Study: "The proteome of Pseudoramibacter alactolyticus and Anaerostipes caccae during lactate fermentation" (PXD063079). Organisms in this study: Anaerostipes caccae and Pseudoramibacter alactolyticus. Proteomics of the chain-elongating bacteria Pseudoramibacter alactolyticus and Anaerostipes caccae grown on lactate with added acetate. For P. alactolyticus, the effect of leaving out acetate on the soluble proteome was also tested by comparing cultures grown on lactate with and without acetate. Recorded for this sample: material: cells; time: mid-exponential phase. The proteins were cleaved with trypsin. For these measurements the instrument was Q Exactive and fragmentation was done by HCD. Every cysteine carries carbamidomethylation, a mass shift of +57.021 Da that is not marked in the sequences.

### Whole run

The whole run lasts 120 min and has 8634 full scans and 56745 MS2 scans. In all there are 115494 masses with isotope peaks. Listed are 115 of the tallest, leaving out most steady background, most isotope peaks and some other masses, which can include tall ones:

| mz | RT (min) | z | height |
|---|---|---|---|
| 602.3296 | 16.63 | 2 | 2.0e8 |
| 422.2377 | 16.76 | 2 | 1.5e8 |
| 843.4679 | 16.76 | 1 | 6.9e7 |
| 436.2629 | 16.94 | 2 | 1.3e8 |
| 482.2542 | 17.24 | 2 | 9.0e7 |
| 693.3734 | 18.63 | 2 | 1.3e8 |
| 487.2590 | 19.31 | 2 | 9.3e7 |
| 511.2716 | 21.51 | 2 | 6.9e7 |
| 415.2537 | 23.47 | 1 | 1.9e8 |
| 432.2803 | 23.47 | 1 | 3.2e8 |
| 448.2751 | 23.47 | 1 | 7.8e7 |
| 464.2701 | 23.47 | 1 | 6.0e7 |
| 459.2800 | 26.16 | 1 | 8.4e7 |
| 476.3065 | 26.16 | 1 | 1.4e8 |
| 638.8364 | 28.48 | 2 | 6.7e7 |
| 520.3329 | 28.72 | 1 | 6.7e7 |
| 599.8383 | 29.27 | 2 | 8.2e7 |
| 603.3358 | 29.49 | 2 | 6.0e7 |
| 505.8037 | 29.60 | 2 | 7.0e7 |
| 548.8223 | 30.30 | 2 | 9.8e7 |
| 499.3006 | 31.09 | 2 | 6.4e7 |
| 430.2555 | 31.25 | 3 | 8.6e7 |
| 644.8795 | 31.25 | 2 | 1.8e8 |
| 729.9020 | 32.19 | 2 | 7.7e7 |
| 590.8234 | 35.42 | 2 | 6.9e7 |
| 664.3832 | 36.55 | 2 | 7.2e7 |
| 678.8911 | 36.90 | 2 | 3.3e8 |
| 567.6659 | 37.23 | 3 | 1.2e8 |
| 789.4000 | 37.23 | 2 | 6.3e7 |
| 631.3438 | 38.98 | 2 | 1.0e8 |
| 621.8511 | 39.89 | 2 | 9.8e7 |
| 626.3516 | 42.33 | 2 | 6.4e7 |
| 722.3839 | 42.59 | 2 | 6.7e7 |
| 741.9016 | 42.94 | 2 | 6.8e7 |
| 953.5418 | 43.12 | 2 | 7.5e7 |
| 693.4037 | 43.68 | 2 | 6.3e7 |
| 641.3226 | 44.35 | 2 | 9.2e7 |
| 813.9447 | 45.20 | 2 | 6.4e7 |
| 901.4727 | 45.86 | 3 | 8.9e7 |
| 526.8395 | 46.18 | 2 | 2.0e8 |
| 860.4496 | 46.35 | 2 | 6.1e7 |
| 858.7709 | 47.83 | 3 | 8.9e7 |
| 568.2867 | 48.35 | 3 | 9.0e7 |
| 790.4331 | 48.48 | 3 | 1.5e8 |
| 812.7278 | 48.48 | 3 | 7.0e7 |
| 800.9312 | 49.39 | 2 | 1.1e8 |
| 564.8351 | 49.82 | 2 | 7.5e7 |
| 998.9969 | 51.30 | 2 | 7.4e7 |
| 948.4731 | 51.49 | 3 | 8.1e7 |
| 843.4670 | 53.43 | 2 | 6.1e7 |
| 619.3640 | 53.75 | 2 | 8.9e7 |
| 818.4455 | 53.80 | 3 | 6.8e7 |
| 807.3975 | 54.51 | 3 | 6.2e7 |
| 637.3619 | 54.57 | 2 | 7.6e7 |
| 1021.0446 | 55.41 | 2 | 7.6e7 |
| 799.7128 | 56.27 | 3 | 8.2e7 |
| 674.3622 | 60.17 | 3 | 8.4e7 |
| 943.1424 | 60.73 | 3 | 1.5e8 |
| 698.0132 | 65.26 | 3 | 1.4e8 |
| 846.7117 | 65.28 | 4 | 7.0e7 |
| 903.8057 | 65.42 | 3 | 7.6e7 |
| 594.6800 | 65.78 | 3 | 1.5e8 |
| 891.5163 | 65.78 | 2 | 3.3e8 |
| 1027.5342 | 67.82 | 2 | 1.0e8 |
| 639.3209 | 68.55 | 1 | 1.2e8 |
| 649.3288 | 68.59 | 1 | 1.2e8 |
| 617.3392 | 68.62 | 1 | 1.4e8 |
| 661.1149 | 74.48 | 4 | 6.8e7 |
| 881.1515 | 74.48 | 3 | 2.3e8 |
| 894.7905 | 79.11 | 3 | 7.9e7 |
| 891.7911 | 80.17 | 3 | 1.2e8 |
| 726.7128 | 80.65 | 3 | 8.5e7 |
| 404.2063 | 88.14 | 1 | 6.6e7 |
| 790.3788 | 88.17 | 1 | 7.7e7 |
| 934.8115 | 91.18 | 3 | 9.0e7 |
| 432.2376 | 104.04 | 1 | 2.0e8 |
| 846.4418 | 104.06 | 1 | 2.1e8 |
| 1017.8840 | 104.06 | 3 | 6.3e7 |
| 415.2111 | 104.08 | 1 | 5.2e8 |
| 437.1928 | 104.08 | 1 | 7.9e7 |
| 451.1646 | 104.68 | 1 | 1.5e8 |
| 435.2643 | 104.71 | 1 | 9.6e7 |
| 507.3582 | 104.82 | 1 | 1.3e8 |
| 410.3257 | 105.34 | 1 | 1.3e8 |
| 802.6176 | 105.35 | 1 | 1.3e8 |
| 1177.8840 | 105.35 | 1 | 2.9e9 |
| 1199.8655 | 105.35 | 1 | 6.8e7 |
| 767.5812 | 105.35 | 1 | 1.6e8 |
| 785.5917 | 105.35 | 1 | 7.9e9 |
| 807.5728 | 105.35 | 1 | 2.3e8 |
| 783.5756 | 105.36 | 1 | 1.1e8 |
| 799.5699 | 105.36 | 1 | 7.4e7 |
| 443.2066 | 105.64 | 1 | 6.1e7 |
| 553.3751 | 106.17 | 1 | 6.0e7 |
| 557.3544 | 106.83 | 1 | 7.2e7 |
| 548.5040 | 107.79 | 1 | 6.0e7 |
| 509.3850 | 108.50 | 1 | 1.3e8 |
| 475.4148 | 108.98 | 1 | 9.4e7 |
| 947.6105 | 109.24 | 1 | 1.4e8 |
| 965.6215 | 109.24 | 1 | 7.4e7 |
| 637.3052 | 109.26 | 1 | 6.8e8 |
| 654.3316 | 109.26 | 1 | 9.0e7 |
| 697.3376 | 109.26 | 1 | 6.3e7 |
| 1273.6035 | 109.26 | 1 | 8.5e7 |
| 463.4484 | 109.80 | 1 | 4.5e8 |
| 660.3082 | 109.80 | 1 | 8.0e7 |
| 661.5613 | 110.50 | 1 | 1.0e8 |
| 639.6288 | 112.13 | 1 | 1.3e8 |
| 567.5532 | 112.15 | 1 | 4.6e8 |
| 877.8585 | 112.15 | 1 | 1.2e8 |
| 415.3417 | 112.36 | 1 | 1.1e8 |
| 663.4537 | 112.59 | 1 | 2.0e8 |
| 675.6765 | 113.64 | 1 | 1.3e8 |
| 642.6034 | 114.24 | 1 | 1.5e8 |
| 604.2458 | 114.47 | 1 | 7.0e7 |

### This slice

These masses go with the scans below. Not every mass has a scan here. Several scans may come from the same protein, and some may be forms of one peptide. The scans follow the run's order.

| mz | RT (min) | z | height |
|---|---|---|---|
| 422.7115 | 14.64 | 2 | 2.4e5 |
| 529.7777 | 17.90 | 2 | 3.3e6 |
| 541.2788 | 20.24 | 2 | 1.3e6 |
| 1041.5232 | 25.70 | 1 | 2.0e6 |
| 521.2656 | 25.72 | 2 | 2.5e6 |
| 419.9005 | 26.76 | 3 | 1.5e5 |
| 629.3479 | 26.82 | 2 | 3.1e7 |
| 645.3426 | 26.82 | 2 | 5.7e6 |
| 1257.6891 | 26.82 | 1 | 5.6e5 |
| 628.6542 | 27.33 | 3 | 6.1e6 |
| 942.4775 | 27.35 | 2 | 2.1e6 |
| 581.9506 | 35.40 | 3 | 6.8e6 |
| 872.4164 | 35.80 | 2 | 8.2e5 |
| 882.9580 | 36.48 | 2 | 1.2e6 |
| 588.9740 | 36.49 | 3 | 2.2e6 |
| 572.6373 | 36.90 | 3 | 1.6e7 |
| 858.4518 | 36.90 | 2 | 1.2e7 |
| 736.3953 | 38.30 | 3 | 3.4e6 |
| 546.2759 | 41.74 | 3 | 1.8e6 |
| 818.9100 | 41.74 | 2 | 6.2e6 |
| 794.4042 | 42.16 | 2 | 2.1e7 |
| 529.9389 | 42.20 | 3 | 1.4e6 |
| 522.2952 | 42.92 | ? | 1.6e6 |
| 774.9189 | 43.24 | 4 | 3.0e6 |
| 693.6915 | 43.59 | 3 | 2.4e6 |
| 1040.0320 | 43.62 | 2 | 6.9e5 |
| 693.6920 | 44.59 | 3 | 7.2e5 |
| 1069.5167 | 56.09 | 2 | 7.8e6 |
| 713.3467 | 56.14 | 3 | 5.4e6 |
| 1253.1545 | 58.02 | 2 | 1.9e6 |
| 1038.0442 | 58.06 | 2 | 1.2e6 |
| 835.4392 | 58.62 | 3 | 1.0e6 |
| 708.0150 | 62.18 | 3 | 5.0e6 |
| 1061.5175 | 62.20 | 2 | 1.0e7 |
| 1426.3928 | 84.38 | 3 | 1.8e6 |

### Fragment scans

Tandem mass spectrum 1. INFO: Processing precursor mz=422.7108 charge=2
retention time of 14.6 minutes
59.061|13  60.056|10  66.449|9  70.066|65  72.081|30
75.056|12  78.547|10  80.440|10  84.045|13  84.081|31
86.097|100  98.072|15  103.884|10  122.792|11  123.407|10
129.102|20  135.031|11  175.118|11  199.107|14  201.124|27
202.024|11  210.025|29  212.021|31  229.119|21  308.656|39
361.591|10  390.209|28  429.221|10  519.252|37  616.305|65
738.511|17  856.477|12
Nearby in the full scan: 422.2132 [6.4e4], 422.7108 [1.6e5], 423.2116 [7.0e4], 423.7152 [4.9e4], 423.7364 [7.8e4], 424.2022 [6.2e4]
Fragment assignments:
| m/z | ion |
|---|---|
| 175.12 | y1 |
| 390.21 | y3 |
| 519.25 | y4 |
| 616.31 | y5 |
| 308.66 | y5^2 |
| 229.12 | b2 |
| 201.12 | a2 |
| 70.07 | imm. P |
| 84.05 | imm. E-H2O |
| 86.10 | imm. L/I |
Likeliest peptide: IDPETNR
Confidence: medium
From: Electron transfer flavoprotein small subunit (etfB, E6MI06), if the peptide is right

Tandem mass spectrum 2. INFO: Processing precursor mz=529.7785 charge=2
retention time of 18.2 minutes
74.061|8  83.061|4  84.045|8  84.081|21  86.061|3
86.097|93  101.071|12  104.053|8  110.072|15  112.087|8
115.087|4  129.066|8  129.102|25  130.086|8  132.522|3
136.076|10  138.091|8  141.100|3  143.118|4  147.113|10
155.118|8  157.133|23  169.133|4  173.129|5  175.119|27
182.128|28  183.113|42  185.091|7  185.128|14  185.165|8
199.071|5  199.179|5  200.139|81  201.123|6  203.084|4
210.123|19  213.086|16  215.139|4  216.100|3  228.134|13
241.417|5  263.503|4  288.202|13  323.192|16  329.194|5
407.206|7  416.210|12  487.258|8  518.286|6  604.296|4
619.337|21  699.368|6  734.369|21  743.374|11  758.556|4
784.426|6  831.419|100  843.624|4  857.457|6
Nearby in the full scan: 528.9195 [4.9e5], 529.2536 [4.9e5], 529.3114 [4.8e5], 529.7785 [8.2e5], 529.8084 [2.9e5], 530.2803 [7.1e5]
Fragment assignments:
| m/z | ion |
|---|---|
| 175.12 | y1 |
| 288.20 | y2 |
| 518.29 | y4 |
| 619.34 | y5 |
| 734.37 | y6 |
| 831.42 | y7 |
| 416.21 | y7^2 |
| 228.13 | b2 |
| 407.21 | y7-H2O^2 |
| 210.12 | b2-H2O |
| 101.07 | a1 |
| 200.14 | a2 |
| 185.09 | internal-PD-CO |
| 213.09 | internal-PD |
| 74.06 | imm. T |
| 84.05 | imm. E-H2O |
| 86.10 | imm. L/I |
| 112.09 | imm. R-NH3 |
Likeliest peptide: QVPDTTEIR
Confidence: high
From: Electron transfer flavoprotein small subunit (etfB, E6MI06)

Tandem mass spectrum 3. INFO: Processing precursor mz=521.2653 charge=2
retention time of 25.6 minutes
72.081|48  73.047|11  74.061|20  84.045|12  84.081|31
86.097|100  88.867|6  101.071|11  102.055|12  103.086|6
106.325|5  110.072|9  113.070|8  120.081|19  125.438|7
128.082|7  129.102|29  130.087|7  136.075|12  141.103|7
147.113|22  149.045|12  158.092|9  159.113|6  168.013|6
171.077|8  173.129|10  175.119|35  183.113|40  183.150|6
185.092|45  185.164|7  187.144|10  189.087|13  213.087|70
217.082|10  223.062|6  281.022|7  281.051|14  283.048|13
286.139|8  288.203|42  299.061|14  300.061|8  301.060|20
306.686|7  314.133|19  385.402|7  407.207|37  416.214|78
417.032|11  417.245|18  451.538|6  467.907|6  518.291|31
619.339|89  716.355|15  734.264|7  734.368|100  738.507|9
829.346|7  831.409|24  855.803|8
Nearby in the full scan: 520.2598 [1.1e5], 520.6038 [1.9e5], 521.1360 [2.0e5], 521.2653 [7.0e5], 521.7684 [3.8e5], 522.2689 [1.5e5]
Relative to scan 2, this peptide measures about 17.03 Da lighter. Recurring here: scan 2's y1, y2, y4, y5, y6 and y7^2.
Fragment assignments:
| m/z | ion |
|---|---|
| 175.12 | y1 |
| 288.20 | y2 |
| 417.25 | y3 |
| 518.29 | y4 |
| 619.34 | y5 |
| 734.37 | y6 |
| 416.21 | y7^2 |
| 158.09 | y1-NH3 |
| 716.36 | y6-H2O |
| 407.21 | y7-H2O^2 |
| 84.05 | a1 |
| 183.11 | a2 |
| 185.09 | internal-PD-CO |
| 189.09 | internal-DT-CO |
| 213.09 | internal-PD |
| 217.08 | internal-DT |
| 314.13 | internal-PDT |
| 72.08 | imm. V |
| 74.06 | imm. T |
| 86.10 | imm. L/I |
| 101.07 | imm. Q |
| 102.06 | imm. E |
Likeliest peptide: [-17.0265]-QVPDTTEIR
Confidence: high
From: Electron transfer flavoprotein small subunit (etfB, E6MI06)

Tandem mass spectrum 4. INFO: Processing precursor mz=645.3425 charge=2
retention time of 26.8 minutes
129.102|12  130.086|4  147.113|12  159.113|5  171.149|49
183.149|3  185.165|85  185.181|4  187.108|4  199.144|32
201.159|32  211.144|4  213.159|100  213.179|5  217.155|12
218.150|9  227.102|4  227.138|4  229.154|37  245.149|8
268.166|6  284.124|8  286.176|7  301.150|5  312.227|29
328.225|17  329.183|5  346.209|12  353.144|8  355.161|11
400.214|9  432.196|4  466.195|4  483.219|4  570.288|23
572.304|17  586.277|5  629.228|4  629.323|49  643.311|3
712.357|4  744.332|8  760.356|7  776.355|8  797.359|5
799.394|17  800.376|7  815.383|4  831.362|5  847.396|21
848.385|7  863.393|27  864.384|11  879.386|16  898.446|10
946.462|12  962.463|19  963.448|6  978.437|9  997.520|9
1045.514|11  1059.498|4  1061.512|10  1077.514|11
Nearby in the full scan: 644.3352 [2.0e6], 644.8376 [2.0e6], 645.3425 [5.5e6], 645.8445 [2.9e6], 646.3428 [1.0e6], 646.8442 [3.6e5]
Fragment assignments:
| m/z | ion |
|---|---|
| 147.11 | y1 |
| 218.15 | y2 |
| 346.21 | y3 |
| 572.30 | y5 |
| 629.32 | y6 |
| 879.39 | y8 |
| 1077.51 | y10 |
| 213.16 | b2 |
| 312.23 | b3 |
| 129.10 | y1-H2O |
| 130.09 | y1-NH3 |
| 329.18 | y3-NH3 |
| 185.17 | a2 |
| 159.11 | internal-VS-CO |
| 171.15 | internal-VV-CO |
| 187.11 | internal-VS |
| 199.14 | internal-VV |
| 227.10 | internal-PE |
| 268.17 | internal-VVS-H2O |
| 284.12 | internal-GPE |
| 286.18 | internal-VVS |
| 355.16 | internal-PEQ |
Likeliest peptide: IVVVSM[+31.9898]GPEQAK
Confidence: low
From: Electron transfer flavoprotein small subunit (etfB, E6MI06), if the peptide is right

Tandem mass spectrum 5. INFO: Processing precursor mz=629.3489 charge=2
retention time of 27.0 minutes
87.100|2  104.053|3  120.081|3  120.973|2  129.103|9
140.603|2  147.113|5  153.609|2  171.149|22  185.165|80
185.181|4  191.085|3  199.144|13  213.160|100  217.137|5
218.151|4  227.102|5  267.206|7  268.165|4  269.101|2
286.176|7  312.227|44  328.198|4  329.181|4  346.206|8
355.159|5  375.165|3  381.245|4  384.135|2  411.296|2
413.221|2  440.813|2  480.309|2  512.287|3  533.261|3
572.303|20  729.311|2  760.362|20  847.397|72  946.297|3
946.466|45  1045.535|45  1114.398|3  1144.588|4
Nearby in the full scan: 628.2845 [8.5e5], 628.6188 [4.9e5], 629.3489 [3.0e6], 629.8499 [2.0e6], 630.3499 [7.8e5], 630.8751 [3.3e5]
Fragment assignments:
| m/z | ion |
|---|---|
| 147.11 | y1 |
| 218.15 | y2 |
| 346.21 | y3 |
| 572.30 | y5 |
| 760.36 | y7 |
| 847.40 | y8 |
| 946.47 | y9 |
| 1045.54 | y10 |
| 213.16 | b2 |
| 312.23 | b3 |
| 411.30 | b4 |
| 129.10 | y1-H2O |
| 328.20 | y3-H2O |
| 329.18 | y3-NH3 |
| 185.17 | a2 |
| 171.15 | internal-VV-CO |
| 199.14 | internal-VV |
| 227.10 | internal-PE |
| 268.17 | internal-VVS-H2O |
| 286.18 | internal-VVS |
| 355.16 | internal-PEQ |
| 104.05 | imm. M |
Likeliest peptide: IVVVSMGPEQAK
Confidence: high
From: Electron transfer flavoprotein small subunit (etfB, E6MI06)

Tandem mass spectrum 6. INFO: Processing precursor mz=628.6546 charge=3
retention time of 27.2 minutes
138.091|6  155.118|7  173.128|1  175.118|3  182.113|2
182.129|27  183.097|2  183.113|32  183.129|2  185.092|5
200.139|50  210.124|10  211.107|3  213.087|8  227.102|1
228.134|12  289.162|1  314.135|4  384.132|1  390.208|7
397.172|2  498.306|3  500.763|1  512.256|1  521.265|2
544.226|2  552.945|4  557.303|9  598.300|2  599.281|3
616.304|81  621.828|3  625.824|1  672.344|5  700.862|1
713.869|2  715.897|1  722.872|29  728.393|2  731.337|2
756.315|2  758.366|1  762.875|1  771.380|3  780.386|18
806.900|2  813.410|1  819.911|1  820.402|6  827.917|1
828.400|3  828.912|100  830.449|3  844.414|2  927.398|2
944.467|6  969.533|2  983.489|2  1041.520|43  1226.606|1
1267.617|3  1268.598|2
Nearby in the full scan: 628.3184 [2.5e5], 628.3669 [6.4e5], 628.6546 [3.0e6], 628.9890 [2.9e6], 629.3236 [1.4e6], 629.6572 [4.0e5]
Relative to scan 2, this peptide measures about 825.40 Da heavier. Shared peaks include scan 2's b2 and y1. Moved by the same mass, divided by the ion's charge: scan 2's y7^2 to 828.91 (y14^2 here).
Fragment assignments:
| m/z | ion |
|---|---|
| 175.12 | y1 |
| 289.16 | y2 |
| 390.21 | y3 |
| 616.30 | y5 |
| 731.34 | y6 |
| 844.41 | y7 |
| 500.76 | y8^2 |
| 557.30 | y9^2 |
| 621.83 | y10^2 |
| 672.34 | y11^2 |
| 722.87 | y12^2 |
| 780.39 | y13^2 |
| 828.91 | y14^2 |
| 552.95 | y14^3 |
| 228.13 | b2 |
| 598.30 | y5-H2O |
| 599.28 | y5-NH3 |
| 983.49 | y8-NH3 |
| 713.87 | y12-H2O^2 |
| 771.38 | y13-H2O^2 |
| 819.91 | y14-H2O^2 |
| 820.40 | y14-NH3^2 |
| 210.12 | b2-H2O |
| 211.11 | b2-NH3 |
| 512.26 | b9-NH3^2 |
| 625.82 | b11-H2O^2 |
| 200.14 | a2 |
| 185.09 | internal-PD-CO |
| 213.09 | internal-PD |
| 227.10 | internal-PE |
| 314.14 | internal-PDT |
| 498.31 | internal-IRID |
| 544.23 | internal-PDTTE |
Likeliest peptide: QVPDTTEIRIDPETNR
Confidence: high
From: Electron transfer flavoprotein small subunit (etfB, E6MI06)

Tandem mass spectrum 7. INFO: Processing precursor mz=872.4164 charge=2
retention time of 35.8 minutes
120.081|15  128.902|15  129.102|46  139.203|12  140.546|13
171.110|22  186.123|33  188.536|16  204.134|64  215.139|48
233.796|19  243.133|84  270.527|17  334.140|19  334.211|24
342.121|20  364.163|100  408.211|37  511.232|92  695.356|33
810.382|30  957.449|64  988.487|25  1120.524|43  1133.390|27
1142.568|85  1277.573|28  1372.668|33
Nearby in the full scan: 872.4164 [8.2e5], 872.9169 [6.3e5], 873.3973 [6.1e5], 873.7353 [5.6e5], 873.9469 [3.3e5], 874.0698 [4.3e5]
Fragment assignments:
| m/z | ion |
|---|---|
| 204.13 | y2 |
| 364.16 | y3 |
| 511.23 | y4 |
| 695.36 | y6 |
| 810.38 | y7 |
| 957.45 | y8 |
| 1142.57 | y10 |
| 1372.67 | y12 |
| 243.13 | b2 |
| 1120.52 | b10 |
| 129.10 | y1-H2O |
| 186.12 | y2-H2O |
| 215.14 | a2 |
| 334.14 | internal-FDA |
| 120.08 | imm. F |
Likeliest peptide: IEETEGKFDAIFCGK
Confidence: high
From: Electron transfer flavoprotein small subunit (etfB, E6MI06)

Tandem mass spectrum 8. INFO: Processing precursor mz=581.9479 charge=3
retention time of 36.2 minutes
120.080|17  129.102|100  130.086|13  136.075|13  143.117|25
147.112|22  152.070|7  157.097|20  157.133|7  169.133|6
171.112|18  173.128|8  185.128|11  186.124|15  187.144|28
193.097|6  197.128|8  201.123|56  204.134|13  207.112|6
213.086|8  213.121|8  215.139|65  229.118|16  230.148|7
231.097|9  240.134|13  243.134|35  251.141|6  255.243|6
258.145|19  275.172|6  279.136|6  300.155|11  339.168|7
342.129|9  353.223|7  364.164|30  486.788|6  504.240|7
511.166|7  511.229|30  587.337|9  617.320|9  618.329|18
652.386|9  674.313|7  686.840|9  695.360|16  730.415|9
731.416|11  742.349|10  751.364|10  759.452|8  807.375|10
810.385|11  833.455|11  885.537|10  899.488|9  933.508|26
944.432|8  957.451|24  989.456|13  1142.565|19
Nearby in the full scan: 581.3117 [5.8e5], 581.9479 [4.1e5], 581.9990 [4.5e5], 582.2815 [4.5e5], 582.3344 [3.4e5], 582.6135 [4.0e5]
Same neutral mass as scan 7, at another charge and at about the same time. Shared peaks include that scan's b2, y2, y3, y4, y6, y7, y8 and y10.
Fragment assignments:
| m/z | ion |
|---|---|
| 147.11 | y1 |
| 204.13 | y2 |
| 364.16 | y3 |
| 511.23 | y4 |
| 695.36 | y6 |
| 810.39 | y7 |
| 957.45 | y8 |
| 1142.57 | y10 |
| 686.84 | y12^2 |
| 751.36 | y13^2 |
| 243.13 | b2 |
| 129.10 | y1-H2O |
| 130.09 | y1-NH3 |
| 186.12 | y2-H2O |
| 742.35 | y13-H2O^2 |
| 807.38 | y14-NH3^2 |
| 215.14 | a2 |
| 300.16 | internal-DAI |
| 120.08 | imm. F |
Likeliest peptide: IEETEGKFDAIFCGK
Confidence: high
From: Electron transfer flavoprotein small subunit (etfB, E6MI06)

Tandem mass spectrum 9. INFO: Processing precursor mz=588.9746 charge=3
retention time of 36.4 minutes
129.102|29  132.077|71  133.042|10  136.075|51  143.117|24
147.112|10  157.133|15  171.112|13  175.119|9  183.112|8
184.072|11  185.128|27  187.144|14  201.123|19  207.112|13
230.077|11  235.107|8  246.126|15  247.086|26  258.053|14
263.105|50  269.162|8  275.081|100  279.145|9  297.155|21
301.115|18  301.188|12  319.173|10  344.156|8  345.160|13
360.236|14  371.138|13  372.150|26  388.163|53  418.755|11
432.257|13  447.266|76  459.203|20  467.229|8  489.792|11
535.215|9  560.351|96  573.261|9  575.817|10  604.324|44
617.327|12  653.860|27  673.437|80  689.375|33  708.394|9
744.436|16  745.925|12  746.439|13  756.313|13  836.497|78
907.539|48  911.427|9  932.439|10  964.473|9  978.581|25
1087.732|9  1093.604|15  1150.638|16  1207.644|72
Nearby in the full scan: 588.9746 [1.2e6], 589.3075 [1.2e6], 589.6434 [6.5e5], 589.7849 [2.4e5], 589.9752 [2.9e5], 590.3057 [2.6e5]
Fragment assignments:
| m/z | ion |
|---|---|
| 147.11 | y1 |
| 360.24 | y3 |
| 447.27 | y4 |
| 560.35 | y5 |
| 673.44 | y6 |
| 836.50 | y7 |
| 418.76 | y7^2 |
| 907.54 | y8 |
| 978.58 | y9 |
| 489.79 | y9^2 |
| 1093.60 | y10 |
| 1150.64 | y11 |
| 575.82 | y11^2 |
| 1207.64 | y12 |
| 604.32 | y12^2 |
| 653.86 | y13^2 |
| 689.38 | y14^2 |
| 745.93 | y15^2 |
| 275.08 | b2 |
| 388.16 | b3 |
| 459.20 | b4 |
| 129.10 | y1-H2O |
| 258.05 | b2-NH3 |
| 371.14 | b3-NH3 |
| 247.09 | a2 |
| 143.12 | internal-AV-CO |
| 157.13 | internal-LA-CO |
| 171.11 | internal-AV |
| 183.11 | internal-IS-H2O |
| 185.13 | internal-LA |
| 201.12 | internal-IS |
| 207.11 | internal-AY-CO |
| 230.08 | internal-GGD |
| 235.11 | internal-AY |
| 301.12 | internal-GGDA |
| 345.16 | internal-CLA |
| 133.04 | imm. C(cam) |
| 136.08 | imm. Y |
Likeliest peptide: NCLAVGGDAAYLISGRK
Confidence: high
From: Electron transfer flavoprotein small subunit (etfB, E6MI06)

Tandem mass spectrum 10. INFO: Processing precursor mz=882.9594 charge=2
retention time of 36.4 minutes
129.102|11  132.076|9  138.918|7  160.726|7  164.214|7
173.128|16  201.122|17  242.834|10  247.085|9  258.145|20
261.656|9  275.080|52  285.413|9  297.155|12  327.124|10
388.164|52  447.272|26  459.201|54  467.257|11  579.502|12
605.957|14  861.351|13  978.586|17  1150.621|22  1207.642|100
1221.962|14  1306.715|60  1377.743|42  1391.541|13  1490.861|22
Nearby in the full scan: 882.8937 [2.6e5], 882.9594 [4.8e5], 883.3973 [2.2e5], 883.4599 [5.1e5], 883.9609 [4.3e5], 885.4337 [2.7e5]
The same neutral mass as scan 9, at another charge and at about the same time. Shared peaks include scan 9's b2, b3, b4, y4, y9, y11 and y12.
Fragment assignments:
| m/z | ion |
|---|---|
| 447.27 | y4 |
| 978.59 | y9 |
| 1150.62 | y11 |
| 1207.64 | y12 |
| 1306.72 | y13 |
| 1377.74 | y14 |
| 275.08 | b2 |
| 388.16 | b3 |
| 459.20 | b4 |
| 129.10 | y1-H2O |
| 247.09 | a2 |
| 173.13 | internal-IS-CO |
| 201.12 | internal-IS |
| 258.15 | internal-ISG |
Likeliest peptide: NCLAVGGDAAYLISGRK
Confidence: fairly high
From: Electron transfer flavoprotein small subunit (etfB, E6MI06)

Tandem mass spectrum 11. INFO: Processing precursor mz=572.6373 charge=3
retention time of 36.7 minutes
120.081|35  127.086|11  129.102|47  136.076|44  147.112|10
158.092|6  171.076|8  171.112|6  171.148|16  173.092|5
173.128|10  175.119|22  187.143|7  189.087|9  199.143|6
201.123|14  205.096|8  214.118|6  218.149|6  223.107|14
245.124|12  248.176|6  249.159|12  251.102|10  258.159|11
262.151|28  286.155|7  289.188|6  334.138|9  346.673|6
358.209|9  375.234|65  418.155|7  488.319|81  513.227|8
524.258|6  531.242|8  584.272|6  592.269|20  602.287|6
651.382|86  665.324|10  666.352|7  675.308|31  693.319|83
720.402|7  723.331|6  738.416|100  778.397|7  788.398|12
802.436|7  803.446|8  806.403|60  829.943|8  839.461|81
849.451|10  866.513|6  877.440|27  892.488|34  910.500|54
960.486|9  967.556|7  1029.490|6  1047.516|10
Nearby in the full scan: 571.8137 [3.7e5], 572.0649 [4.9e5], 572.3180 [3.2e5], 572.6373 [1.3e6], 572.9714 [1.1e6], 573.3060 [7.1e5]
Fragment assignments:
| m/z | ion |
|---|---|
| 175.12 | y1 |
| 262.15 | y2 |
| 375.23 | y3 |
| 488.32 | y4 |
| 651.38 | y5 |
| 738.42 | y6 |
| 839.46 | y7 |
| 910.50 | y8 |
| 592.27 | b6 |
| 693.32 | b7 |
| 806.40 | b8 |
| 877.44 | b9 |
| 158.09 | y1-NH3 |
| 245.12 | y2-NH3 |
| 358.21 | y3-NH3 |
| 720.40 | y6-H2O |
| 892.49 | y8-H2O |
| 258.16 | b2-H2O |
| 675.31 | b7-H2O |
| 788.40 | b8-H2O |
| 960.49 | b10-H2O |
| 1047.52 | b11-H2O |
| 524.26 | b11-H2O^2 |
| 248.18 | a2 |
| 665.32 | a7 |
| 849.45 | a9 |
| 171.08 | internal-TS-H2O |
| 173.09 | internal-AT |
| 173.13 | internal-LS-CO |
| 189.09 | internal-TS |
| 201.12 | internal-LS |
| 205.10 | internal-FG |
| 223.11 | internal-SY-CO |
| 251.10 | internal-SY |
| 120.08 | imm. F |
| 136.08 | imm. Y |
Likeliest peptide: KFGGSDTLATSYILSR
Confidence: high
From: Electron transfer flavoprotein small subunit (etfB, E6MI06)

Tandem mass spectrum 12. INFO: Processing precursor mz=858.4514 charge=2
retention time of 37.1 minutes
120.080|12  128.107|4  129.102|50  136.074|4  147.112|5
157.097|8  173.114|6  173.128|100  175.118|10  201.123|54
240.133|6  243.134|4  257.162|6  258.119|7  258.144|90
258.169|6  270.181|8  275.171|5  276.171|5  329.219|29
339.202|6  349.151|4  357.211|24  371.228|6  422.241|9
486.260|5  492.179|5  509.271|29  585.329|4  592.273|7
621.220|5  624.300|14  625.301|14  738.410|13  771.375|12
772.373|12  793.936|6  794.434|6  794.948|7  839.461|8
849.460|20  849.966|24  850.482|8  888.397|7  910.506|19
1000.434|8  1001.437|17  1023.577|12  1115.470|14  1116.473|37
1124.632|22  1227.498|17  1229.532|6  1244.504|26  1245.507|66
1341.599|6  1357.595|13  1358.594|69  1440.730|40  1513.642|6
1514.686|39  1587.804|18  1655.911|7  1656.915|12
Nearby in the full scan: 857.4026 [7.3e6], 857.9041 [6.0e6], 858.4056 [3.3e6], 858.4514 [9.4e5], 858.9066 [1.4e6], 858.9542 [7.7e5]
Same neutral mass as scan 11, at another charge and at about the same time. Recurring here: that scan's b6, y1, y6, y7 and y8.
Fragment assignments:
| m/z | ion |
|---|---|
| 175.12 | y1 |
| 738.41 | y6 |
| 839.46 | y7 |
| 910.51 | y8 |
| 1023.58 | y9 |
| 1124.63 | y10 |
| 1440.73 | y14 |
| 1587.80 | y15 |
| 276.17 | b2 |
| 592.27 | b6 |
| 120.08 | imm. F |
| 136.07 | imm. Y |
Likeliest peptide: KFGGSDTLATSYILSR
Confidence: high
From: Electron transfer flavoprotein small subunit (etfB, E6MI06)

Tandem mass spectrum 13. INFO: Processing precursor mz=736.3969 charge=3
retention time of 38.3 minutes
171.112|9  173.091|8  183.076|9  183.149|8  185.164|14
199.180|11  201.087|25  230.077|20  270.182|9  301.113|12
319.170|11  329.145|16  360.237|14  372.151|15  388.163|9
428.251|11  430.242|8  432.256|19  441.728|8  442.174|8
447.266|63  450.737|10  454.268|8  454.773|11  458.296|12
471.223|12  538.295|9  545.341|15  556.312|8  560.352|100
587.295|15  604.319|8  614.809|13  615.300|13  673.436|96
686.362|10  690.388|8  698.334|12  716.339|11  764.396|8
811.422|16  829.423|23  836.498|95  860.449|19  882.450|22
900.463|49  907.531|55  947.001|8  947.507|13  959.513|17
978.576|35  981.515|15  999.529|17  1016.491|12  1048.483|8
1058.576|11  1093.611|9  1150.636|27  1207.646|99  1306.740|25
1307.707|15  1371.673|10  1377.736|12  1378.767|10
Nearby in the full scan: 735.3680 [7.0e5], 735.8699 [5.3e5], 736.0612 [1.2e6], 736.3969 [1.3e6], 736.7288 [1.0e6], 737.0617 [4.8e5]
Fragment assignments:
| m/z | ion |
|---|---|
| 360.24 | y3 |
| 447.27 | y4 |
| 560.35 | y5 |
| 673.44 | y6 |
| 836.50 | y7 |
| 907.53 | y8 |
| 454.27 | y8^2 |
| 978.58 | y9 |
| 1093.61 | y10 |
| 1150.64 | y11 |
| 1207.65 | y12 |
| 604.32 | y12^2 |
| 1377.74 | y14 |
| 947.00 | y18^2 |
| 201.09 | b2 |
| 556.31 | b5 |
| 716.34 | b6 |
| 829.42 | b7 |
| 900.46 | b8 |
| 450.74 | b8^2 |
| 999.53 | b9 |
| 614.81 | b12^2 |
| 430.24 | y4-NH3 |
| 183.08 | b2-H2O |
| 538.30 | b5-H2O |
| 698.33 | b6-H2O |
| 811.42 | b7-H2O |
| 882.45 | b8-H2O |
| 441.73 | b8-H2O^2 |
| 981.52 | b9-H2O |
| 173.09 | a2 |
| 171.11 | internal-AV |
| 230.08 | internal-GGD |
| 301.11 | internal-GGDA |
| 329.15 | internal-VGGD |
| 388.16 | internal-NCL |
| 454.77 | y8^2 M+1 |
| 947.51 | y18^2 M+1 |
Likeliest peptide: EALKNCLAVGGDAAYLISGRK picked at isotope +1
Confidence: high
From: Electron transfer flavoprotein small subunit (etfB, E6MI06)

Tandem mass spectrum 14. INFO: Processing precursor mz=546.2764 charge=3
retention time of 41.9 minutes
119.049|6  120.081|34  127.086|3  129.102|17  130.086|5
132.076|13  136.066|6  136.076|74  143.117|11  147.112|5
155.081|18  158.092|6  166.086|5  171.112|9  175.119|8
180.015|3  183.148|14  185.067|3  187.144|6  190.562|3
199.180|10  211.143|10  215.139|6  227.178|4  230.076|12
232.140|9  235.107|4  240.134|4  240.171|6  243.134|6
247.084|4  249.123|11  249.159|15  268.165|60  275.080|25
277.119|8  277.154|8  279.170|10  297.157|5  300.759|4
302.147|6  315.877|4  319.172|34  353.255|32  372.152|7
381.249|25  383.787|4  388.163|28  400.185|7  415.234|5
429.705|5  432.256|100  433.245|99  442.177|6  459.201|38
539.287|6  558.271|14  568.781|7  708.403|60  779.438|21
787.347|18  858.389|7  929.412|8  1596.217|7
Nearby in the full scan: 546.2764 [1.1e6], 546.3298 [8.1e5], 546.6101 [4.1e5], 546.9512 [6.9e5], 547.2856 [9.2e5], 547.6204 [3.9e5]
Against scan 9, this peptide measures about 128.09 Da lighter. The peaks in common include scan 9's b2, b3 and b4. Moved by the same mass: that scan's y3 to 232.14 (y2 here), y4 to 319.17 (y3 here), y5 to 432.26 (y4 here), y7 to 708.40 (y6 here), y8 to 779.44 (y7 here).
Fragment assignments:
| m/z | ion |
|---|---|
| 175.12 | y1 |
| 232.14 | y2 |
| 319.17 | y3 |
| 432.26 | y4 |
| 708.40 | y6 |
| 779.44 | y7 |
| 275.08 | b2 |
| 388.16 | b3 |
| 459.20 | b4 |
| 558.27 | b5 |
| 787.35 | b8 |
| 929.41 | b10 |
| 158.09 | y1-NH3 |
| 302.15 | y3-NH3 |
| 415.23 | y4-NH3 |
| 442.18 | b4-NH3 |
| 247.08 | a2 |
| 143.12 | internal-AV-CO |
| 171.11 | internal-AV |
| 230.08 | internal-GGD |
| 235.11 | internal-AY |
| 249.16 | internal-YL-CO |
| 277.15 | internal-YL |
| 136.08 | imm. Y |
Likeliest peptide: NCLAVGGDAAYLISGR
Confidence: high
From: Electron transfer flavoprotein small subunit (etfB, E6MI06)

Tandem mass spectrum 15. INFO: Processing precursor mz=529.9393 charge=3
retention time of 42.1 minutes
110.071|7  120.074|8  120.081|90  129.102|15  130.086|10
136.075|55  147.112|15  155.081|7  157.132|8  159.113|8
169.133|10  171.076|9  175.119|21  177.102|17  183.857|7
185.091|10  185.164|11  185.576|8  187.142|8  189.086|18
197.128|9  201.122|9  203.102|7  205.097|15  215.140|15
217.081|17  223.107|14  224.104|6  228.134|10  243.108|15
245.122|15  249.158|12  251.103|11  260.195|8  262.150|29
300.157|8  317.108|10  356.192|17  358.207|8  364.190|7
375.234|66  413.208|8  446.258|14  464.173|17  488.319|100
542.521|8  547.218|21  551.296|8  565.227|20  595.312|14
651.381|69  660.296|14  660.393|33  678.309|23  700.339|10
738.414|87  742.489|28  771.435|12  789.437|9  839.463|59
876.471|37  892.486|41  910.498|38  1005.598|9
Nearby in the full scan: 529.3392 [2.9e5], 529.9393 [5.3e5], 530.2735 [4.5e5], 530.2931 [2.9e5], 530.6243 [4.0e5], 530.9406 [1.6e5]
Against scan 12, the neutral mass is about 128.09 Da lighter. The peaks in common include that scan's y1, y6, y7 and y8. Shifted by that mass: scan 12's b6 to 464.17 (b5 here).
Fragment assignments:
| m/z | ion |
|---|---|
| 175.12 | y1 |
| 262.15 | y2 |
| 375.23 | y3 |
| 488.32 | y4 |
| 651.38 | y5 |
| 738.41 | y6 |
| 839.46 | y7 |
| 910.50 | y8 |
| 205.10 | b2 |
| 464.17 | b5 |
| 565.23 | b6 |
| 678.31 | b7 |
| 245.12 | y2-NH3 |
| 358.21 | y3-NH3 |
| 892.49 | y8-H2O |
| 547.22 | b6-H2O |
| 660.30 | b7-H2O |
| 177.10 | a2 |
| 171.08 | internal-TS-H2O |
| 187.14 | internal-TL-CO |
| 189.09 | internal-TS |
| 197.13 | internal-TL-H2O |
| 201.12 | internal-LS |
| 215.14 | internal-TL |
| 217.08 | internal-DT |
| 223.11 | internal-SY-CO |
| 251.10 | internal-SY |
| 317.11 | internal-GGSD |
| 120.08 | imm. F |
| 136.08 | imm. Y |
Likeliest peptide: FGGSDTLATSYILSR
Confidence: high
From: Electron transfer flavoprotein small subunit (etfB, E6MI06)

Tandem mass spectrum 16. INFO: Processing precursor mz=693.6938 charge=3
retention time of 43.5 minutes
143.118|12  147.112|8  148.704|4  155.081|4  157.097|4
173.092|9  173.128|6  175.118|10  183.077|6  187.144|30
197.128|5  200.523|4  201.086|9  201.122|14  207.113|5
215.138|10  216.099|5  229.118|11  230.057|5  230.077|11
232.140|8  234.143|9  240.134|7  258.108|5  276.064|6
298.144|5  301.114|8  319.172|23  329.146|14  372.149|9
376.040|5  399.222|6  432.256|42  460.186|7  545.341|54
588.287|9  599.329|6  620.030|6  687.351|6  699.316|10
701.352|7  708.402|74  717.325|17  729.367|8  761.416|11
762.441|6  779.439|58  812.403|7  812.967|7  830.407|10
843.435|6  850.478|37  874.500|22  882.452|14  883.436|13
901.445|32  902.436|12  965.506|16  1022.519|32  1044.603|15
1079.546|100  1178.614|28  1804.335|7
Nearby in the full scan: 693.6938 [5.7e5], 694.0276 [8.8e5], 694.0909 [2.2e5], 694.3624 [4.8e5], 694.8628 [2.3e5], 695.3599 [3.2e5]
Against scan 14, the neutral mass is about 442.25 Da heavier. Recurring here: scan 14's y1, y2, y3, y4, y6 and y7. Shifted by that mass: scan 14's b2 to 717.33 (b6 here), b3 to 830.41 (b7 here), b4 to 901.45 (b8 here).
Fragment assignments:
| m/z | ion |
|---|---|
| 175.12 | y1 |
| 232.14 | y2 |
| 319.17 | y3 |
| 432.26 | y4 |
| 545.34 | y5 |
| 708.40 | y6 |
| 779.44 | y7 |
| 850.48 | y8 |
| 965.51 | y9 |
| 1022.52 | y10 |
| 1079.55 | y11 |
| 1178.61 | y12 |
| 201.09 | b2 |
| 717.33 | b6 |
| 830.41 | b7 |
| 901.45 | b8 |
| 183.08 | b2-H2O |
| 699.32 | b6-H2O |
| 812.40 | b7-H2O |
| 173.09 | a2 |
| 157.10 | internal-VG |
| 173.13 | internal-IS-CO |
| 201.12 | internal-IS |
| 230.08 | internal-GGD |
| 258.11 | internal-DAA |
| 276.06 | internal-N[+0.9840]C |
| 301.11 | internal-GGDA |
| 329.15 | internal-VGGD |
| 460.19 | internal-N[+0.9840]CLA |
Likeliest peptide: EALKN[+0.9840]CLAVGGDAAYLISGR
Confidence: fairly high
From: Electron transfer flavoprotein small subunit (etfB, E6MI06)

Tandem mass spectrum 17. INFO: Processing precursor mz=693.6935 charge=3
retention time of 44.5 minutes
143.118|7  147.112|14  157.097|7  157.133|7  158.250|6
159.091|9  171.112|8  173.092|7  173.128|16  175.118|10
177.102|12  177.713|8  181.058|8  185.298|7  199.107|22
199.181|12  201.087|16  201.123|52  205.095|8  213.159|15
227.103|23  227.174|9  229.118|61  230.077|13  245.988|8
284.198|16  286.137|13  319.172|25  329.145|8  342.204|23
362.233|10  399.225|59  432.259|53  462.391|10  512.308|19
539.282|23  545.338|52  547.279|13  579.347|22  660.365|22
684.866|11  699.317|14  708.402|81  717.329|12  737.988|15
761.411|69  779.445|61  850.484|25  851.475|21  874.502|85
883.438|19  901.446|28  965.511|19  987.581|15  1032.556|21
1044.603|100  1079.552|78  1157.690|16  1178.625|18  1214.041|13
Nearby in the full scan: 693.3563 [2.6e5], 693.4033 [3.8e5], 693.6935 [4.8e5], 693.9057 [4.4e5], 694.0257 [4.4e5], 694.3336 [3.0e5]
Same precursor as scan 16. Recurring here: that scan's y4, y5, y6, y7, y8, y9, y11 and y12.
Fragment assignments:
| m/z | ion |
|---|---|
| 175.12 | y1 |
| 319.17 | y3 |
| 432.26 | y4 |
| 545.34 | y5 |
| 708.40 | y6 |
| 779.45 | y7 |
| 850.48 | y8 |
| 965.51 | y9 |
| 1079.55 | y11 |
| 1178.63 | y12 |
| 883.44 | y17^2 |
| 201.09 | b2 |
| 717.33 | b6 |
| 901.45 | b8 |
| 539.28 | b5-H2O |
| 699.32 | b6-H2O |
| 173.09 | a2 |
| 230.08 | internal-GGD |
| 284.20 | internal-LAV |
| 329.15 | internal-VGGD |
Likeliest peptide: EALKN[+0.9840]CLAVGGDAAYLISGR
Confidence: medium
From: Electron transfer flavoprotein small subunit (etfB, E6MI06), if the peptide is right

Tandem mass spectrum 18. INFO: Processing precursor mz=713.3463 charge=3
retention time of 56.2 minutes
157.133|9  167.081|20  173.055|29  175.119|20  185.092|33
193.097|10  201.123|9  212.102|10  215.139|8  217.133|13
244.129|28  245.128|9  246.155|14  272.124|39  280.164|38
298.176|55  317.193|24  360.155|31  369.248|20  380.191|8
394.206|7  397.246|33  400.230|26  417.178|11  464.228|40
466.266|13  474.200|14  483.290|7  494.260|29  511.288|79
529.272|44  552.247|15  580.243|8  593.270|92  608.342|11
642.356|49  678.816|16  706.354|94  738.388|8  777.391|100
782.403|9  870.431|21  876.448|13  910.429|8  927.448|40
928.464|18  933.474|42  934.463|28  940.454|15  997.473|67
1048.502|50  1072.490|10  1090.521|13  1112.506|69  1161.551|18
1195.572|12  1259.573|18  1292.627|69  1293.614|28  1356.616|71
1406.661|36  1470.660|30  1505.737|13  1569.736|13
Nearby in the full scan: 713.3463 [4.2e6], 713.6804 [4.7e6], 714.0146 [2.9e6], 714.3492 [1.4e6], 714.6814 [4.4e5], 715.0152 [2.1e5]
Fragment assignments:
| m/z | ion |
|---|---|
| 175.12 | y1 |
| 246.16 | y2 |
| 317.19 | y3 |
| 464.23 | y4 |
| 593.27 | y5 |
| 706.35 | y6 |
| 777.39 | y7 |
| 940.45 | y8 |
| 997.47 | y9 |
| 1112.51 | y10 |
| 1259.57 | y11 |
| 1356.62 | y12 |
| 678.82 | y12^2 |
| 1470.66 | y13 |
| 1569.74 | y14 |
| 173.06 | b2 |
| 272.12 | b3 |
| 782.40 | b8 |
| 400.23 | y4-CH4SO |
| 529.27 | y5-CH4SO |
| 642.36 | y6-CH4SO |
| 380.19 | y7-H2O^2 |
| 933.47 | y9-CH4SO |
| 1048.50 | y10-CH4SO |
| 1195.57 | y11-CH4SO |
| 1292.63 | y12-CH4SO |
| 1406.66 | y13-CH4SO |
| 1505.74 | y14-CH4SO |
| 244.13 | a3 |
| 167.08 | internal-PS-H2O |
| 185.09 | internal-PS |
| 201.12 | internal-SI |
| 212.10 | internal-NP |
| 217.13 | internal-PF-CO |
| 245.13 | internal-PF |
| 280.16 | internal-PSI-H2O |
| 298.18 | internal-PSI |
| 360.16 | internal-PFD |
| 397.25 | internal-VPSI |
| 417.18 | internal-PFDG |
| 474.20 | internal-NPFD |
| 511.29 | internal-PSIVN |
| 580.24 | internal-PFDGY |
| 608.34 | internal-PSIVNP |
Likeliest peptide: DGVPSIVNPFDGYALEM[+15.9949]AAR
Confidence: high
From: Electron transfer flavoprotein small subunit (etfB, E6MI06)

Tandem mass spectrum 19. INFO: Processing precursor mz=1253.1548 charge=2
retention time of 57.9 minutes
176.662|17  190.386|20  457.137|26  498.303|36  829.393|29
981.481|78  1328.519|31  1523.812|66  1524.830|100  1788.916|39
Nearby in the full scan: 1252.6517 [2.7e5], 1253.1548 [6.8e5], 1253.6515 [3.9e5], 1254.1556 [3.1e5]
Fragment assignments:
| m/z | ion |
|---|---|
| 981.48 | y9 |
| 498.30 | b4 |
| 1523.81 | b14 |
Likeliest peptide: LIRDGVPSIVNPFDGYALEMAAR picked at isotope +1
Confidence: low
From: Electron transfer flavoprotein small subunit (etfB, E6MI06), if the peptide is right

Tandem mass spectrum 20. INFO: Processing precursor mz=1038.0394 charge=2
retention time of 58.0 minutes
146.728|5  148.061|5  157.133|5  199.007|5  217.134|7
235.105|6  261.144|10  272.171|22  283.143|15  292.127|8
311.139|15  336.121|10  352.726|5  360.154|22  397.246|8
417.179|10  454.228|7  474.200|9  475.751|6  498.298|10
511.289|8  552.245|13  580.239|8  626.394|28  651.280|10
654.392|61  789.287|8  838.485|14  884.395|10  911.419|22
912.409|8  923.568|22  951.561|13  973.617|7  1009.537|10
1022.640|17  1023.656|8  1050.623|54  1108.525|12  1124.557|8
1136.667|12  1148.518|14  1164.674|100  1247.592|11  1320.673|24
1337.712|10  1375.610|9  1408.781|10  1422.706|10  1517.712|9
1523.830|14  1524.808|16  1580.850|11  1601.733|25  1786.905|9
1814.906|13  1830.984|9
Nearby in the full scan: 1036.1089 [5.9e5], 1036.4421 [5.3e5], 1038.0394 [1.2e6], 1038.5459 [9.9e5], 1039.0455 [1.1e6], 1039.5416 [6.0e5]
Fragment assignments:
| m/z | ion |
|---|---|
| 148.06 | y1 |
| 261.14 | y2 |
| 911.42 | y8 |
| 498.30 | b4 |
| 654.39 | b6 |
| 838.49 | b8 |
| 951.56 | b9 |
| 1050.62 | b10 |
| 1164.67 | b11 |
| 1408.78 | b13 |
| 1523.83 | b14 |
| 1580.85 | b15 |
| 626.39 | a6 |
| 923.57 | a9 |
| 1022.64 | a10 |
| 292.13 | internal-GYA |
| 336.12 | internal-DGY |
| 360.15 | internal-PFD |
| 397.25 | internal-VPSI |
| 417.18 | internal-PFDG |
| 474.20 | internal-NPFD |
| 511.29 | internal-PSIVN |
| 580.24 | internal-PFDGY |
| 651.28 | internal-PFDGYA |
Likeliest peptide: LIRDGVPSIVNPFDGYALE
Confidence: high
From: Electron transfer flavoprotein small subunit (etfB, E6MI06)

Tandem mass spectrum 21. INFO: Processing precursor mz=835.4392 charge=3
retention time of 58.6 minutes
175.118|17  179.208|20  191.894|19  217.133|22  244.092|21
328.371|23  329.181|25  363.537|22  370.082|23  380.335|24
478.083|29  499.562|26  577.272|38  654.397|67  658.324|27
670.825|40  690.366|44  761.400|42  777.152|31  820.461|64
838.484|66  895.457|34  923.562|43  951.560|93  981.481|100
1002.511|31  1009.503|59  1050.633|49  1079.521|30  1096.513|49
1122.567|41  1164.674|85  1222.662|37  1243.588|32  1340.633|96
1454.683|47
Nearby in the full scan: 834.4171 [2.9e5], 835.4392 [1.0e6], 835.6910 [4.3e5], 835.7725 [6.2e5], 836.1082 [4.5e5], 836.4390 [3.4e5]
Compared with scan 20, this peptide measures about 429.23 Da heavier. The peaks in common include scan 20's b6, b8, b9, b10 and b11. Shifted by that mass: scan 20's y2 to 690.37 (y6 here), y8 to 1340.63 (y12 here).
Fragment assignments:
| m/z | ion |
|---|---|
| 175.12 | y1 |
| 577.27 | y5 |
| 690.37 | y6 |
| 761.40 | y7 |
| 981.48 | y9 |
| 1096.51 | y10 |
| 1243.59 | y11 |
| 1340.63 | y12 |
| 670.83 | y12^2 |
| 1454.68 | y13 |
| 654.40 | b6 |
| 838.48 | b8 |
| 951.56 | b9 |
| 1050.63 | b10 |
| 1164.67 | b11 |
| 820.46 | b8-H2O |
Likeliest peptide: LIRDGVPSIVNPFDGYALEMAAR
Confidence: high
From: Electron transfer flavoprotein small subunit (etfB, E6MI06)

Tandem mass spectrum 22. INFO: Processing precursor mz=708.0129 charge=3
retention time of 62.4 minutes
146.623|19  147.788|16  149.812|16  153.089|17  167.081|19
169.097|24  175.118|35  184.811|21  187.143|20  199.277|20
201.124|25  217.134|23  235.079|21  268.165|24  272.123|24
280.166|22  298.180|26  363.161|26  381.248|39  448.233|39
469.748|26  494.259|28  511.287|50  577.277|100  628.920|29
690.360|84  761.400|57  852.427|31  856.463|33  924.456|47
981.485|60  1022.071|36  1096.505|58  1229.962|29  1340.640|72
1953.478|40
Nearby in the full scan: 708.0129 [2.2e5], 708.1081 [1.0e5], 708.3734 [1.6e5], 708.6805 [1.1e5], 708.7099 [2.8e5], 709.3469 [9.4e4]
Relative to scan 18, the neutral mass is about 16.00 Da lighter. The peaks in common include that scan's b3 and y1. Shifted by that mass: scan 18's y4 to 448.23, y5 to 577.28, y6 to 690.36, y7 to 761.40, y8 to 924.46.
Fragment assignments:
| m/z | ion |
|---|---|
| 175.12 | y1 |
| 448.23 | y4 |
| 577.28 | y5 |
| 690.36 | y6 |
| 761.40 | y7 |
| 924.46 | y8 |
| 981.49 | y9 |
| 1096.51 | y10 |
| 1340.64 | y12 |
| 272.12 | b3 |
| 201.12 | internal-SI |
| 511.29 | internal-PSIVN |
Likeliest peptide: DGVPSIVNPFDGYALEMAAR
Confidence: high
From: Electron transfer flavoprotein small subunit (etfB, E6MI06)

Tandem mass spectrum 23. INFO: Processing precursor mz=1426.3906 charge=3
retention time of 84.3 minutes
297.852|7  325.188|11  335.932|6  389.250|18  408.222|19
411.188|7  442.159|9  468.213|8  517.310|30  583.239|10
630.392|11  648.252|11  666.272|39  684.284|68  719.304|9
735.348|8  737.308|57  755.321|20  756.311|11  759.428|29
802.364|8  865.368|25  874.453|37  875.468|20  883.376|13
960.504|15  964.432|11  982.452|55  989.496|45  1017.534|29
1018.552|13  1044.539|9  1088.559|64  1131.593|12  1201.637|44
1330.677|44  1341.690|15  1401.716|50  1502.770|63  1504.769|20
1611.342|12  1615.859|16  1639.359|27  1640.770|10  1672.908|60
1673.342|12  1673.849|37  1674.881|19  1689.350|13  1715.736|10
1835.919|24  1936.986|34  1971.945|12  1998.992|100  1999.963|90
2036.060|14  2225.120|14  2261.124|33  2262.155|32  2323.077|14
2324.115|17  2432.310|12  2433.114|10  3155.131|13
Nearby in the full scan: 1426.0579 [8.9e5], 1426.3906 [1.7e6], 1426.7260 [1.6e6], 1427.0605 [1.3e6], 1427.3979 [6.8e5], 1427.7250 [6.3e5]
Fragment assignments:
| m/z | ion |
|---|---|
| 389.25 | y3 |
| 517.31 | y4 |
| 630.39 | y5 |
| 759.43 | y6 |
| 874.45 | y7 |
| 989.50 | y8 |
| 1088.56 | y9 |
| 1201.64 | y10 |
| 1330.68 | y11 |
| 1401.72 | y12 |
| 1502.77 | y13 |
| 1615.86 | y14 |
| 1672.91 | y15 |
| 1835.92 | y16 |
| 1936.99 | y17 |
| 2036.06 | y18 |
| 2262.16 | y20 |
| 1131.59 | y20^2 |
| 1341.69 | y24^2 |
| 1611.34 | y29^2 |
| 1689.35 | y31^2 |
| 411.19 | b4-NH3 |
| 468.21 | b5-NH3 |
| 583.24 | b6-NH3 |
| 684.28 | b7-NH3 |
| 755.32 | b8-NH3 |
| 883.38 | b9-NH3 |
| 982.45 | b10-NH3 |
| 1998.99 | b20-NH3 |
| 2324.12 | b23-NH3 |
Likeliest peptide: QAIDGDTAQVGPELAEHLGLPQ[+0.9840]VTYGLTAEIVDDEIQITR
Confidence: low
Not ruled out: QAIDGDTAQ[+0.9840]VGPELAEHLGLPQVTYGLTAEIVDDEIQITR - very low; QAIDGDTAQVGPELAEHLGLPQVTYGLTAEIVDDEIQITR picked at isotope +1 - very low
From: Electron transfer flavoprotein small subunit (etfB, E6MI06)

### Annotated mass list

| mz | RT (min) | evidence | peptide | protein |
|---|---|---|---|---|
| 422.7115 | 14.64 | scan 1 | IDPETNR (uncertain) | etfB, if the peptide is right |
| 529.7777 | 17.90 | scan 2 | QVPDTTEIR | etfB |
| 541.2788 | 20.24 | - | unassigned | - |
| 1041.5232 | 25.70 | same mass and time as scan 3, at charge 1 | [-17.0265]-QVPDTTEIR | etfB |
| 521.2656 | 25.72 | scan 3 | [-17.0265]-QVPDTTEIR | etfB |
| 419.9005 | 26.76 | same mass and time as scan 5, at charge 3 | IVVVSMGPEQAK | etfB |
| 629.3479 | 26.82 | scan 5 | IVVVSMGPEQAK | etfB |
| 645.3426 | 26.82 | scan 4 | IVVVSM[+31.9898]GPEQAK (uncertain) | etfB, if the peptide is right |
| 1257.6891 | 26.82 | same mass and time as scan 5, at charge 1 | IVVVSMGPEQAK | etfB |
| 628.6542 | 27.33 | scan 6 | QVPDTTEIRIDPETNR | etfB |
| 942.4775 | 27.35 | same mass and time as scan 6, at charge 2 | QVPDTTEIRIDPETNR | etfB |
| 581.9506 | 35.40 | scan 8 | IEETEGKFDAIFCGK | etfB |
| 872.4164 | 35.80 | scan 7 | IEETEGKFDAIFCGK | etfB |
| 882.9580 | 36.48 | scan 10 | NCLAVGGDAAYLISGRK | etfB |
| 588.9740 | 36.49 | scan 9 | NCLAVGGDAAYLISGRK | etfB |
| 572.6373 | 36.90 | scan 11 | KFGGSDTLATSYILSR | etfB |
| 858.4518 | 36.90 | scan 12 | KFGGSDTLATSYILSR | etfB |
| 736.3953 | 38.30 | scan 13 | EALKNCLAVGGDAAYLISGRK picked at isotope +1 | etfB |
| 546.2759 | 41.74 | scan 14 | NCLAVGGDAAYLISGR | etfB |
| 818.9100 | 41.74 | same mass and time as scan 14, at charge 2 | NCLAVGGDAAYLISGR | etfB |
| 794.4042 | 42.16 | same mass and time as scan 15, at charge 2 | FGGSDTLATSYILSR | etfB |
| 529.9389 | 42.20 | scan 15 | FGGSDTLATSYILSR | etfB |
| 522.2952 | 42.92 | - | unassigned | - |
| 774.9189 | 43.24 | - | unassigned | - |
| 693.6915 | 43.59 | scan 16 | EALKN[+0.9840]CLAVGGDAAYLISGR | etfB |
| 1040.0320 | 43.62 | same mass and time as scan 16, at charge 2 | EALKN[+0.9840]CLAVGGDAAYLISGR | etfB |
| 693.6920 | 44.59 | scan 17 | EALKN[+0.9840]CLAVGGDAAYLISGR (uncertain) | etfB, if the peptide is right |
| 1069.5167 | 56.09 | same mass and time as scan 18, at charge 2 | DGVPSIVNPFDGYALEM[+15.9949]AAR | etfB |
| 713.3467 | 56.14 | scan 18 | DGVPSIVNPFDGYALEM[+15.9949]AAR | etfB |
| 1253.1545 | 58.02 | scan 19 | LIRDGVPSIVNPFDGYALEMAAR picked at isotope +1 (uncertain) | etfB, if the peptide is right |
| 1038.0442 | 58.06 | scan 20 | LIRDGVPSIVNPFDGYALE | etfB |
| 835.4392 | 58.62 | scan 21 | LIRDGVPSIVNPFDGYALEMAAR | etfB |
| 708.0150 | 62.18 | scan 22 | DGVPSIVNPFDGYALEMAAR | etfB |
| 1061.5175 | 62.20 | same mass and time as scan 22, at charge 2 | DGVPSIVNPFDGYALEMAAR | etfB |
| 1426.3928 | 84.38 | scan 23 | QAIDGDTAQVGPELAEHLGLPQ[+0.9840]VTYGLTAEIVDDEIQITR (modification uncertain) | etfB |

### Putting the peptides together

- Scans 2, 3, 5, 6, 7, 8, 9, 10, 11, 12, 13, 14, 15, 16, 18, 20, 21, 22 and 23: 14 peptides of Electron transfer flavoprotein small subunit (etfB, E6MI06). These scans cover residues 9-47, 57-104 and 109-163 of its 266 residues. Scans 1, 4, 17 and 19 may belong here too.